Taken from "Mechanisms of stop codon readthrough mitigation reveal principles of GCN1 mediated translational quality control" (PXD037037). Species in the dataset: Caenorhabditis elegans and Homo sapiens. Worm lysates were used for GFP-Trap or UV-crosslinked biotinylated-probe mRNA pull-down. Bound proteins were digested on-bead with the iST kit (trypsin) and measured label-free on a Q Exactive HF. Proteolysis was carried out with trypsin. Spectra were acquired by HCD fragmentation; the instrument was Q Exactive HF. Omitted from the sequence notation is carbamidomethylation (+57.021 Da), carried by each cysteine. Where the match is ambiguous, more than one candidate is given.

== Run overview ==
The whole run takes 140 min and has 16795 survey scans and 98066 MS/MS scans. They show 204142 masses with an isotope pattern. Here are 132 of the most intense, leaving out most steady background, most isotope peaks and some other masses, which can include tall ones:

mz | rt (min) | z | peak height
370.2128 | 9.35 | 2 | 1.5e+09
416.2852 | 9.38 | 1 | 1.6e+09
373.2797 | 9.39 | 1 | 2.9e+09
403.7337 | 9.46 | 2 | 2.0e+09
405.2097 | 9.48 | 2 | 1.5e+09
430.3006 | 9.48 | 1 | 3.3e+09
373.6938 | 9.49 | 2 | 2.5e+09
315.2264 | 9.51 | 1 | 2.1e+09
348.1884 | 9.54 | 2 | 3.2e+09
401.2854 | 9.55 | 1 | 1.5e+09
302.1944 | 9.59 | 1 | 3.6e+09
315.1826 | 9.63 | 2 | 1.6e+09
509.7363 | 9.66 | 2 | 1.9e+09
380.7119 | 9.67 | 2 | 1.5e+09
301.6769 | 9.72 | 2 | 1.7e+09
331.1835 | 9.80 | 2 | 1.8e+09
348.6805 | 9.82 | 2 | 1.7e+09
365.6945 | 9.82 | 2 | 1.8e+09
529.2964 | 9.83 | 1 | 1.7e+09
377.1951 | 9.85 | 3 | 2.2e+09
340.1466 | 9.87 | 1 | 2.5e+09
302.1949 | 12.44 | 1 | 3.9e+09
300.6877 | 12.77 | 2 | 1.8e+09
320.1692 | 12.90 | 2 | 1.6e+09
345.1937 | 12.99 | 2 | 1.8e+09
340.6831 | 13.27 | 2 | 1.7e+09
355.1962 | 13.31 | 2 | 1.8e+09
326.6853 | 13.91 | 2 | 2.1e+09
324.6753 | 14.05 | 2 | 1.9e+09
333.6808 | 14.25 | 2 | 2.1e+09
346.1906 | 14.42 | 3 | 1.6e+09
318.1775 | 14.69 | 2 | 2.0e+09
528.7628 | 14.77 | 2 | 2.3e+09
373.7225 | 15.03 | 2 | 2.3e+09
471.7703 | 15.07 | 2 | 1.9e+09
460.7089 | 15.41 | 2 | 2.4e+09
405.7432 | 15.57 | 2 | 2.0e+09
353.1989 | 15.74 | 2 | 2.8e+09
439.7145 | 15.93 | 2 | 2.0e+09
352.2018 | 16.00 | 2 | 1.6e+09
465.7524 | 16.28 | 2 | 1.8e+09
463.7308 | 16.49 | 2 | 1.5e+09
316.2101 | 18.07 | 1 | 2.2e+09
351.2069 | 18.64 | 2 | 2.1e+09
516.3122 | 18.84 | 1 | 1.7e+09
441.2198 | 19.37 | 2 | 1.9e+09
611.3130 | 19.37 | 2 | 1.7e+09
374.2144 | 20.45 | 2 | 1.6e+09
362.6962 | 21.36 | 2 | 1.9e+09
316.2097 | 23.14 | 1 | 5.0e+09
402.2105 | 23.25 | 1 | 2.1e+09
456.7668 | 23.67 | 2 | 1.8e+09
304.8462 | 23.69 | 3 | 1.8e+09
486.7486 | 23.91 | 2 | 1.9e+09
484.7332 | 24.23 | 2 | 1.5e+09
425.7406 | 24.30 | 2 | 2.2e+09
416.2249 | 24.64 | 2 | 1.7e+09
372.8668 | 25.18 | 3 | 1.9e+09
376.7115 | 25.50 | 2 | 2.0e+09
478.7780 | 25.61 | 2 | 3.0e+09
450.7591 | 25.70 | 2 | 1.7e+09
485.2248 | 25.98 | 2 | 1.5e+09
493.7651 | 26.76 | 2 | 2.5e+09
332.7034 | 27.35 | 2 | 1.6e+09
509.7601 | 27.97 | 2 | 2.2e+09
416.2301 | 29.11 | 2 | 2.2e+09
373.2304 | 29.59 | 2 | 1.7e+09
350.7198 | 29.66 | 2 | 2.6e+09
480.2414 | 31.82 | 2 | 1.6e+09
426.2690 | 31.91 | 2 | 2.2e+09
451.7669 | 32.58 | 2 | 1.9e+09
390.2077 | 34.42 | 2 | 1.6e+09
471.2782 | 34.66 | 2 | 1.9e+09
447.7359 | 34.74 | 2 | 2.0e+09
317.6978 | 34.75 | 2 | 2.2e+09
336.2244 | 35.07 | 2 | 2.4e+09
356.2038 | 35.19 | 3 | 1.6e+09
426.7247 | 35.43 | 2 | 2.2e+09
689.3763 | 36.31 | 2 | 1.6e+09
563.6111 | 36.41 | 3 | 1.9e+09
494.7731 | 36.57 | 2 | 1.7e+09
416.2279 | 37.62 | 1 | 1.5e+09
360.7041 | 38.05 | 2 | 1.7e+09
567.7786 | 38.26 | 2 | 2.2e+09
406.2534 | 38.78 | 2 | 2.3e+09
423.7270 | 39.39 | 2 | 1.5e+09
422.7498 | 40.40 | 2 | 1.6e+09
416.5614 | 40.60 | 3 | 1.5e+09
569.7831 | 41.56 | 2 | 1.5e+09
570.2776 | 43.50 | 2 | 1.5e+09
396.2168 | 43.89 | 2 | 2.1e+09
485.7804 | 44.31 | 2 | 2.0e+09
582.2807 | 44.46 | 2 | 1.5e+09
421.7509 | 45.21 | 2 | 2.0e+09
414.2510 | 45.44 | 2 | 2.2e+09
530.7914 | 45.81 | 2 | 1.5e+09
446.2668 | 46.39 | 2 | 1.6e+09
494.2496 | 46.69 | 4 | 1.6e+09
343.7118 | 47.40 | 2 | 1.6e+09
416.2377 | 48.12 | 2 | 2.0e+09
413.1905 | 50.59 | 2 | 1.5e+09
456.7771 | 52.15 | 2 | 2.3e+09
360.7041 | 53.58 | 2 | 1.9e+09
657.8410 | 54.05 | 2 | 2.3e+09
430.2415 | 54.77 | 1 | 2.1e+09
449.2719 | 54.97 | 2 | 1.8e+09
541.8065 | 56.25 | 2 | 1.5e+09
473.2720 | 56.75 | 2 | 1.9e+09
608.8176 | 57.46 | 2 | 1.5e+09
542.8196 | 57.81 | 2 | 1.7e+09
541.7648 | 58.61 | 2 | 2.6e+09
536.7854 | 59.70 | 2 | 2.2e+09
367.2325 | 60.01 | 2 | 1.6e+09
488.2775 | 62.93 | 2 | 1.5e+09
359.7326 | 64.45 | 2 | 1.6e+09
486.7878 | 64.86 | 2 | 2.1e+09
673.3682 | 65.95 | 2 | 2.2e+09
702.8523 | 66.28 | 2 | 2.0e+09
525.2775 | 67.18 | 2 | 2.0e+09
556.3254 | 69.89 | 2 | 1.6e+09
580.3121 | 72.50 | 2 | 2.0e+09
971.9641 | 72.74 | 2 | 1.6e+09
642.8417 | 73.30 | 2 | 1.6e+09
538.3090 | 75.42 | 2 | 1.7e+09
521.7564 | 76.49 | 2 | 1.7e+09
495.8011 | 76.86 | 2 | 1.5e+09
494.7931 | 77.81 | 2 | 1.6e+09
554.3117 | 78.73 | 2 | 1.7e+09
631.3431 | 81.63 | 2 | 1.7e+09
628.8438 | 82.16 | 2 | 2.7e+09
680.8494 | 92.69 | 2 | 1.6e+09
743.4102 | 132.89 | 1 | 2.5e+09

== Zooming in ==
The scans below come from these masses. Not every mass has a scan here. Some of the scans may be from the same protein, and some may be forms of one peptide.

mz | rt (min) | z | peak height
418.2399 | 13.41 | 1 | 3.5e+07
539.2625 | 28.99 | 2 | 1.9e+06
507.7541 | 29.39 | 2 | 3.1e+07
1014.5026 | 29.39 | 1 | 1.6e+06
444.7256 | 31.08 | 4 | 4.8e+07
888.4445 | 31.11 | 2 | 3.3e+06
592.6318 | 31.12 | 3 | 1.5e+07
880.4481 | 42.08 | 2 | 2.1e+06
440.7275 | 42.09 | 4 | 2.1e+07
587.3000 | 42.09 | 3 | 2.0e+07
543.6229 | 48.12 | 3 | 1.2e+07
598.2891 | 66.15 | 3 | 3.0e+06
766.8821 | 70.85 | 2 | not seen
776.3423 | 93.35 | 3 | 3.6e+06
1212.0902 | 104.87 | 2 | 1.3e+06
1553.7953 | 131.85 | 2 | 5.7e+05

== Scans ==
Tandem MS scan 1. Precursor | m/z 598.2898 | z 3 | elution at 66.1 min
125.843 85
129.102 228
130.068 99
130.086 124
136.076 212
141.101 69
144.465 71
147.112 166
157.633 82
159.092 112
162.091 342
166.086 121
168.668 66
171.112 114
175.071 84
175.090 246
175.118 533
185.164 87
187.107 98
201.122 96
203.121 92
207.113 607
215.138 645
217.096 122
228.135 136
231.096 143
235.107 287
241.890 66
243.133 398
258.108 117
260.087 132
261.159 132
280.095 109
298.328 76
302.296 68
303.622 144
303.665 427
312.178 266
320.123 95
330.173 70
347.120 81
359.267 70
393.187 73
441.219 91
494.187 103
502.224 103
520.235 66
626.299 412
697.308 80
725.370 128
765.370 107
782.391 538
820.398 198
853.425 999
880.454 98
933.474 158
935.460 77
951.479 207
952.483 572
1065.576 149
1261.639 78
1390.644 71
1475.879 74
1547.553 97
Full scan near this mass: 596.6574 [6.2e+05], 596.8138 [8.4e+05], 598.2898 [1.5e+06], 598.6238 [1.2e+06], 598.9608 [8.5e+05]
Rank 1: FSSSGDFLVAGVGQEHR - 99%
Source protein: U3 small nucleolar RNA-interacting protein 2 (RRP9, O43818, Homo sapiens)
Peak annotations: {"853.425": "y(8)", "207.113": "a(2)", "952.483": "y(9)", "782.391": "y(7)", "175.118": "y(1)", "626.299": "y(5)", "235.107": "b(2)", "312.178": "y(2)", "1065.576": "y(10)", "228.135": "VAG internal", "260.087": "SGD internal", "261.159": "FL internal", "725.370": "y(6)", "217.096": "b(2)-18", "258.108": "QE internal", "171.112": "VA internal", "765.370": "y(7)-17", "320.123": "GDF internal", "441.219": "y(3)", "175.071": "SS internal", "347.120": "SSGD internal", "935.460": "y(9)-17"}

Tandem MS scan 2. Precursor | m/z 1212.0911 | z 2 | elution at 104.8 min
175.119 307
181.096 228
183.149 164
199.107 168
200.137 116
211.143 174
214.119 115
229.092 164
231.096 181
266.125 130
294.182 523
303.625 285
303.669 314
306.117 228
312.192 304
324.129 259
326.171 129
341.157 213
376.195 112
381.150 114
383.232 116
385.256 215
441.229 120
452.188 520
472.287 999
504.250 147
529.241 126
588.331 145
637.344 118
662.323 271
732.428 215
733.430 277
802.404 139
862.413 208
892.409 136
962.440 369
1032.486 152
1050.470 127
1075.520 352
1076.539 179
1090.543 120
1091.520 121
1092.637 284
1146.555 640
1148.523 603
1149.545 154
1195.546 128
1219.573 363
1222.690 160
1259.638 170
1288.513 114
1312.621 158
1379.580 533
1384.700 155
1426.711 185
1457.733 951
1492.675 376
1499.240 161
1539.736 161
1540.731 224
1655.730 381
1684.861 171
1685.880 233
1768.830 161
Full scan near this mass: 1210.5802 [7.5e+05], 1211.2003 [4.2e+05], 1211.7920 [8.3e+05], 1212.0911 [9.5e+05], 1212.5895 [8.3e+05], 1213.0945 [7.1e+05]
Rank 1: TELPLTLYLCAGTQAESAQSNR - 99%
Source protein: Glutamate-rich WD repeat-containing protein 1 (GRWD1, Q9BQ67, Homo sapiens)
Peak annotations: {"1148.523": "y(11)", "1379.580": "y(13)", "294.182": "PLT-18 internal", "1655.730": "y(15)", "1492.675": "y(14)", "1219.573": "y(12)", "175.119": "y(1)", "312.192": "PLT internal", "662.323": "y(6)", "862.413": "y(8)", "231.096": "b(2)", "1768.830": "y(16)", "504.250": "y(4)", "326.171": "b(3)-18", "1091.520": "y(10)", "441.229": "b(4)", "637.344": "b(6)-18", "376.195": "y(3)"}

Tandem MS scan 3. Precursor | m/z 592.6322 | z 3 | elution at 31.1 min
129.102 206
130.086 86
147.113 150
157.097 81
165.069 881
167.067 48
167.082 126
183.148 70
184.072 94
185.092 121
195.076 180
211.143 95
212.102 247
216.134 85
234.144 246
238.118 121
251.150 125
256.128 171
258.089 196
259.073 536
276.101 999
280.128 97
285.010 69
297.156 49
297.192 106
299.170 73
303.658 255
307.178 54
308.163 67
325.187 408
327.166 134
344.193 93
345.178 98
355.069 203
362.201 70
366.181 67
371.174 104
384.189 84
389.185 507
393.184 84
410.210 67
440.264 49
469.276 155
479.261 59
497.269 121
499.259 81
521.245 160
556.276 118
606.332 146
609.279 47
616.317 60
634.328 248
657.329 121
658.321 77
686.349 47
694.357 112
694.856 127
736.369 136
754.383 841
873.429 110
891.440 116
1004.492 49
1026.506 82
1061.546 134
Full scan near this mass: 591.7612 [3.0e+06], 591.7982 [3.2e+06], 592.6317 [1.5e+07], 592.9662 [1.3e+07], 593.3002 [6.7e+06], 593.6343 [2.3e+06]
Rank 1: M[Oxidation]QLPSAAGLHPTGHQSK - 99%
Source protein: Ribosome biogenesis regulatory protein homolog (RRS1, Q15050, Homo sapiens)
Peak annotations: {"276.101": "b(2)", "754.383": "y(7)", "259.073": "b(2)-17", "389.185": "b(3)", "325.187": "b(3)-64", "212.102": "b(2)-64", "234.144": "y(2)", "129.102": "y(1)-18", "258.089": "b(2)-18", "256.128": "PSA internal", "521.245": "PTGHQ internal", "147.113": "y(1)", "736.369": "y(7)-18", "327.166": "PSAA internal", "1061.546": "y(10)", "694.856": "y(14)^2+i", "167.082": "PS-18 internal", "251.150": "LH internal", "185.092": "PS internal", "657.329": "y(6)", "238.118": "PSA-18 internal", "497.269": "PSAAGL internal", "556.276": "y(5)", "891.440": "y(8)", "694.357": "y(14)^2", "873.429": "y(8)-18", "371.174": "b(3)-18", "345.178": "y(3)-17", "211.143": "LP internal", "344.193": "y(3)-18", "130.086": "y(1)-17", "216.134": "y(2)-18", "384.189": "PSAAG internal", "393.184": "HPTG internal", "157.097": "PS-28 internal", "499.259": "y(4)", "362.201": "y(3)", "183.148": "LP-28 internal", "1004.492": "b(10)-18"}

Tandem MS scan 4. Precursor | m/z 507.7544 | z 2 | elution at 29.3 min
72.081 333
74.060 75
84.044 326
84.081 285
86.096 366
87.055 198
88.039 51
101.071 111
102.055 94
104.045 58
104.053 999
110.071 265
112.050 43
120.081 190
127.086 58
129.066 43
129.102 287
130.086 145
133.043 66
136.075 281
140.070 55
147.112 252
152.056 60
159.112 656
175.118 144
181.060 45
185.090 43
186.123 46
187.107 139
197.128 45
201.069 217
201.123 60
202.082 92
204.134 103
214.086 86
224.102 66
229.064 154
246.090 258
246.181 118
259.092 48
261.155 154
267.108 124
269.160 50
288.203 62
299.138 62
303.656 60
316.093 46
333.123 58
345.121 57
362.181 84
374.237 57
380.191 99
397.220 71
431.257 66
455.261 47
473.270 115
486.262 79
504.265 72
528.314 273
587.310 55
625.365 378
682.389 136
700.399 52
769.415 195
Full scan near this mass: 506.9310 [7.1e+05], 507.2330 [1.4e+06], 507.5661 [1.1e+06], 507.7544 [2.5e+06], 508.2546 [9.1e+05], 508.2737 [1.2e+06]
Rank 1: MNSGPPGLGGK - 99%
Source protein: Ribosome biogenesis regulatory protein homolog (RRS1, Q15050, Homo sapiens)
Peak annotations: {"104.053": "Imm-M", "625.365": "y(7)", "86.096": "Imm-L/I", "129.102": "y(1)-18", "84.081": "Imm-K-17", "528.314": "y(6)", "246.090": "b(2)", "147.112": "y(1)", "87.055": "Imm-N", "769.415": "y(9)", "229.064": "b(2)-17", "261.155": "y(3)", "130.086": "y(1)-17", "187.107": "y(2)-17", "682.389": "y(8)", "204.134": "y(2)", "202.082": "NS internal", "431.257": "y(5)", "333.123": "b(3)", "374.237": "y(4)", "316.093": "b(3)-17", "186.123": "y(2)-18"}

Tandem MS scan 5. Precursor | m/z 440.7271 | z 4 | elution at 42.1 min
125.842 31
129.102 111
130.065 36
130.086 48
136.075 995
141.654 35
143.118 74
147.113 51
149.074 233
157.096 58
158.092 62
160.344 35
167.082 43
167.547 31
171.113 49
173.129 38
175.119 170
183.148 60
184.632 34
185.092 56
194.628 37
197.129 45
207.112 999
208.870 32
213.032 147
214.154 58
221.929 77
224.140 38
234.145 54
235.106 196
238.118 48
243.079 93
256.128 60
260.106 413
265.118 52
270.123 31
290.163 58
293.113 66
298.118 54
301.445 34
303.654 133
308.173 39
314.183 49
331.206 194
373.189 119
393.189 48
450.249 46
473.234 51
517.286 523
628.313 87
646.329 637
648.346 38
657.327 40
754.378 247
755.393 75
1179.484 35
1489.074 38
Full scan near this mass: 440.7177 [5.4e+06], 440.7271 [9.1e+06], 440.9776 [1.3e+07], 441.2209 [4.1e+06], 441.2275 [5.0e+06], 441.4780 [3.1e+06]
Compared with scan 3, the neutral mass is about 16.00 Da lighter. The peaks in common include that scan's y(1), y(2), y(6) and y(7). Shifted by that mass: scan 3's b(2) to 260.106, b(3) to 373.189.
Rank 1: MQLPSAAGLHPTGHQSK - 90%
Source protein: Ribosome biogenesis regulatory protein homolog (RRS1, Q15050, Homo sapiens)
Peak annotations: {"260.106": "b(2)", "754.378": "y(7)", "373.189": "b(3)", "129.102": "y(1)-18", "243.079": "b(2)-17", "628.313": "b(6)", "234.145": "y(2)", "147.113": "y(1)", "130.086": "y(1)-17", "657.327": "y(6)"}

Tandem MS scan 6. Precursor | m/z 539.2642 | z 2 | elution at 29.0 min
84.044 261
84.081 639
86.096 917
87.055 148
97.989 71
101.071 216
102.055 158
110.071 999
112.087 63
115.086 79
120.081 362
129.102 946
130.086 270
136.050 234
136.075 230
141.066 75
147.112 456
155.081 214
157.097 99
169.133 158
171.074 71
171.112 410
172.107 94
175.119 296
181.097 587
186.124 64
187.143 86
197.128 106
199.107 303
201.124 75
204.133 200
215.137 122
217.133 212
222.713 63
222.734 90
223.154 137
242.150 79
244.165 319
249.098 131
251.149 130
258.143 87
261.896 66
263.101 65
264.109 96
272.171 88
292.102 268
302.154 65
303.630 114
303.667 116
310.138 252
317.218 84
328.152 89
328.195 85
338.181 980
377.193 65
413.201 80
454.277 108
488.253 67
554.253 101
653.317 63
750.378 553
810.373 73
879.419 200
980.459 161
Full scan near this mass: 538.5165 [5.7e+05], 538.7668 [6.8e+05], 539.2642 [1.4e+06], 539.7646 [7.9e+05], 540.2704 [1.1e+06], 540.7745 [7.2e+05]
Rank 1: PTEPVTDYR - 99%
Source protein: RNA exonuclease 4 (REXO4, Q9GZR2, Homo sapiens)
Peak annotations: {"338.181": "y(2)", "181.097": "b(2)-18", "750.378": "y(6)", "171.112": "a(2)", "199.107": "b(2)", "175.119": "y(1)", "84.044": "Imm-E-18", "310.138": "b(3)-18", "136.075": "Imm-Y", "879.419": "y(7)", "980.459": "y(8)", "102.055": "Imm-E", "554.253": "y(4)", "328.152": "b(3)", "413.201": "PVTD internal", "653.317": "y(5)", "112.087": "Imm-R-17"}

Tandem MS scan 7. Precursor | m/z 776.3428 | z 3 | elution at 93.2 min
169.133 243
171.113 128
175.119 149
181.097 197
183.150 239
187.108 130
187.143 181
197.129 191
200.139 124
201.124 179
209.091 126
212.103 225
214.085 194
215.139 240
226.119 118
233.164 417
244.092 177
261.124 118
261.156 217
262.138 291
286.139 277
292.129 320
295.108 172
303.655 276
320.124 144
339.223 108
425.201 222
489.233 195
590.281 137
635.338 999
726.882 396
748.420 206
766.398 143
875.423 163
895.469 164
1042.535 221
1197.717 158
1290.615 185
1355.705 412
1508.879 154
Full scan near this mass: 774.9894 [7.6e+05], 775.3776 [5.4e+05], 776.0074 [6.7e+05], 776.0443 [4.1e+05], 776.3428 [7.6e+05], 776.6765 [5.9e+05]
Rank 1: YQTDCAPNNGYFM[Oxidation]IPLYDK picked at isotope +1 - 85% or something else - 15%
Source protein: BOS complex subunit NOMO2 (NOMO2, Q5JPE7, Homo sapiens) (or a close relative)
Peak annotations: {"635.338": "y(5)", "292.129": "b(2)", "262.138": "y(2)", "425.201": "y(3)", "1042.535": "y(8)", "748.420": "y(6)", "489.233": "PLYD internal", "895.469": "y(7)"}

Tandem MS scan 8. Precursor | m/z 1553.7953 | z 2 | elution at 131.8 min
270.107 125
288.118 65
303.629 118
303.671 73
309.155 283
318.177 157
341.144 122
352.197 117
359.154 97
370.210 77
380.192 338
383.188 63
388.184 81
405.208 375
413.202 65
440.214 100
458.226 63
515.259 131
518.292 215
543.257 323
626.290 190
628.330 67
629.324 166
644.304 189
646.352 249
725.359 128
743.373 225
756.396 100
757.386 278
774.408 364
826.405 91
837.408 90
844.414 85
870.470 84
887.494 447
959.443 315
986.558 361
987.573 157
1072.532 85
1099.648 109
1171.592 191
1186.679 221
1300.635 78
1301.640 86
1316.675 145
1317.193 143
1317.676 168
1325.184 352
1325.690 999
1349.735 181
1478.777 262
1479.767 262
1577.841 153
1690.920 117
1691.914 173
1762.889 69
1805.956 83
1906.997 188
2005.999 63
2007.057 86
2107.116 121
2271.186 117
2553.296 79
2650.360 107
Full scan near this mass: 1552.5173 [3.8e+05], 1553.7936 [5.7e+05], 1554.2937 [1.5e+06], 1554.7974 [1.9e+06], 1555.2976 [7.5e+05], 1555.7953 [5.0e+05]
Rank 1: VGETAPPNAYTVTDLVEYSIVIQQLSNGK - 99%
Source protein: Dolichyl-diphosphooligosaccharide--protein glycosyltransferase 48 kDa subunit (DDOST, P39656, Homo sapiens)
Peak annotations: {"1325.690": "y(24)^2+i", "887.494": "y(8)", "405.208": "y(4)", "774.408": "y(7)", "986.558": "y(9)", "1325.184": "y(24)^2", "380.192": "APPN internal", "543.257": "PPNAY internal", "309.155": "PPN internal", "757.386": "y(7)-17", "1478.777": "y(13)", "646.352": "y(6)", "1186.679": "y(11)", "518.292": "y(5)", "644.304": "PPNAYT internal", "1906.997": "y(17)", "1349.735": "y(12)", "1691.914": "y(15)+i", "629.324": "y(6)-17", "318.177": "y(3)", "1577.841": "y(14)", "1316.675": "y(24)-17^2", "270.107": "GET-18 internal", "2107.116": "y(19)", "1690.920": "y(15)", "1099.648": "y(10)", "756.396": "y(7)-18", "440.214": "b(5)-18", "359.154": "GETA internal", "837.408": "b(9)", "1301.640": "b(13)", "870.470": "y(8)-17", "1805.956": "y(16)", "388.184": "y(4)-17", "370.210": "IQQ internal", "628.330": "y(6)-18", "288.118": "GET internal", "458.226": "b(5)"}

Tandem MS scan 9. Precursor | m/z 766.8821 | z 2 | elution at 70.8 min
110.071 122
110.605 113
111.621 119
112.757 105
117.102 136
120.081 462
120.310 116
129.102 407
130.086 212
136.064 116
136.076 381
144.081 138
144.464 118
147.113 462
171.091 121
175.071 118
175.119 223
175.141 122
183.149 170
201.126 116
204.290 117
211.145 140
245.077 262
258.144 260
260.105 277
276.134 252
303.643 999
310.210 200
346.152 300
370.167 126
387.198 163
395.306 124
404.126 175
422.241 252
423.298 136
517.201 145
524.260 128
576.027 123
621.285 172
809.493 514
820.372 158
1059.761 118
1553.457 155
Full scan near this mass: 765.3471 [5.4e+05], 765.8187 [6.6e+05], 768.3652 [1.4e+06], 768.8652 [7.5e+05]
Rank 1: no peptide assigned

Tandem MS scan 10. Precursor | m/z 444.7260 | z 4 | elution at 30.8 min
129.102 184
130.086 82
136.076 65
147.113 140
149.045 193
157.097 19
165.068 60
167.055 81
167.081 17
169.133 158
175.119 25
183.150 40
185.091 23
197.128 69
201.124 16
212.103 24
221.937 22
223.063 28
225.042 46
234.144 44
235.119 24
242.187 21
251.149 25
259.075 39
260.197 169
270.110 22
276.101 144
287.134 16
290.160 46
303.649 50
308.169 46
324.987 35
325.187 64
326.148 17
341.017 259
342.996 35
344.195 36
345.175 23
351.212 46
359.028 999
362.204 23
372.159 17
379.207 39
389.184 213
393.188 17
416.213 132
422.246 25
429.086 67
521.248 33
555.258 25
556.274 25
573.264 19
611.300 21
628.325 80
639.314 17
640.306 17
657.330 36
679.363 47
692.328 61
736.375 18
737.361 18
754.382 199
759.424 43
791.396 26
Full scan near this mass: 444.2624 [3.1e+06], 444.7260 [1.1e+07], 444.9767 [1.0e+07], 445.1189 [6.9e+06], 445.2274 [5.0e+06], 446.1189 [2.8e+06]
Same neutral mass as scan 3, in a different charge state and at about the same time. Recurring here: scan 3's b(2), b(3), y(1), y(2), y(3), y(5), y(6) and y(7).
Rank 1: M[Oxidation]QLPSAAGLHPTGHQSK - 99%
Source protein: Ribosome biogenesis regulatory protein homolog (RRS1, Q15050, Homo sapiens)
Peak annotations: {"389.184": "b(3)", "754.382": "y(7)", "129.102": "y(1)-18", "276.101": "b(2)", "147.113": "y(1)", "130.086": "y(1)-17", "325.187": "b(3)-64", "308.169": "GLH internal", "234.144": "y(2)", "259.075": "b(2)-17", "379.207": "AGLH internal", "657.330": "y(6)", "344.195": "y(3)-18", "521.248": "PTGHQ internal", "555.258": "b(5)-18", "556.274": "y(5)", "212.103": "b(2)-64", "362.204": "y(3)", "345.175": "y(3)-17", "573.264": "b(5)", "737.361": "y(7)-17", "736.375": "y(7)-18", "393.188": "HPTG internal", "640.306": "y(6)-17", "639.314": "b(13)^2", "372.159": "b(3)-17", "287.134": "SAAG internal"}

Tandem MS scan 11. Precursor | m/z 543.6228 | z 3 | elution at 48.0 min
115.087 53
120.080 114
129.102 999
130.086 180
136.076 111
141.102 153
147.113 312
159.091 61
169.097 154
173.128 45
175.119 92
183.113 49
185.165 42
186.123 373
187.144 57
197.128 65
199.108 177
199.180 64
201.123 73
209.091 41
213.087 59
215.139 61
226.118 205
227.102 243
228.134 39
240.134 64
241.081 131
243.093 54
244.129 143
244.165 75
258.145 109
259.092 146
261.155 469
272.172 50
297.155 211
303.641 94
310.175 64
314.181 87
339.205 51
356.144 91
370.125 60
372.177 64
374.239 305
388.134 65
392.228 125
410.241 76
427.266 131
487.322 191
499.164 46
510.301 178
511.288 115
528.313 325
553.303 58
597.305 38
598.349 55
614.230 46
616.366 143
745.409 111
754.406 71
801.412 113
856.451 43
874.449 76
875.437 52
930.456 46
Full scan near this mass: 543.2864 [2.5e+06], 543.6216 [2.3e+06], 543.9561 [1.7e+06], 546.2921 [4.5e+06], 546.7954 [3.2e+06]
Rank 1: KGGLGGKM[Oxidation]NSGPPGLGGK picked at isotope +1 - 85% or something else - 15%
Source protein: Ribosome biogenesis regulatory protein homolog (RRS1, Q15050, Homo sapiens)
Peak annotations: {"129.102": "y(1)-18", "261.155": "y(3)", "186.123": "b(2)", "528.313": "y(6)", "147.113": "y(1)", "374.239": "y(4)", "226.118": "b(3)-17", "130.086": "y(1)-17", "169.097": "b(2)-17", "244.129": "y(3)-17", "511.288": "y(6)-17", "745.409": "b(8)", "339.205": "b(4)-17", "228.134": "GGL internal"}

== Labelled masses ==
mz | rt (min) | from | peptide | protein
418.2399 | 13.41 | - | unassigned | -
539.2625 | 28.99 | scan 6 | PTEPVTDYR | REXO4
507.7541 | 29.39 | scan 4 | MNSGPPGLGGK | RRS1
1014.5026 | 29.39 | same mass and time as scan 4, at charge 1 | MNSGPPGLGGK | RRS1
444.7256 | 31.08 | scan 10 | M[Oxidation]QLPSAAGLHPTGHQSK | RRS1
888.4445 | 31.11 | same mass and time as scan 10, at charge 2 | M[Oxidation]QLPSAAGLHPTGHQSK | RRS1
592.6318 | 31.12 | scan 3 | M[Oxidation]QLPSAAGLHPTGHQSK | RRS1
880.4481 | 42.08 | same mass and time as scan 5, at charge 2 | MQLPSAAGLHPTGHQSK | RRS1
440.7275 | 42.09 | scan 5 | MQLPSAAGLHPTGHQSK | RRS1
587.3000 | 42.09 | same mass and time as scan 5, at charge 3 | MQLPSAAGLHPTGHQSK | RRS1
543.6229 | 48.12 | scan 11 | KGGLGGKM[Oxidation]NSGPPGLGGK picked at isotope +1 | RRS1
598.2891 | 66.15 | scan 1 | FSSSGDFLVAGVGQEHR | RRP9
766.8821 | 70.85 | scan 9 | unassigned | -
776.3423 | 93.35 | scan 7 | YQTDCAPNNGYFM[Oxidation]IPLYDK picked at isotope +1 | NOMO2 (or a close relative)
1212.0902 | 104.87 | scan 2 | TELPLTLYLCAGTQAESAQSNR | GRWD1
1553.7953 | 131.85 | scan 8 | VGETAPPNAYTVTDLVEYSIVIQQLSNGK | DDOST

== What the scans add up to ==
- Scans 3, 4, 5, 10 and 11: 3 peptides of Ribosome biogenesis regulatory protein homolog (RRS1, Q15050, Homo sapiens). These scans cover residues 199-215 and 335-352 of its 365 residues.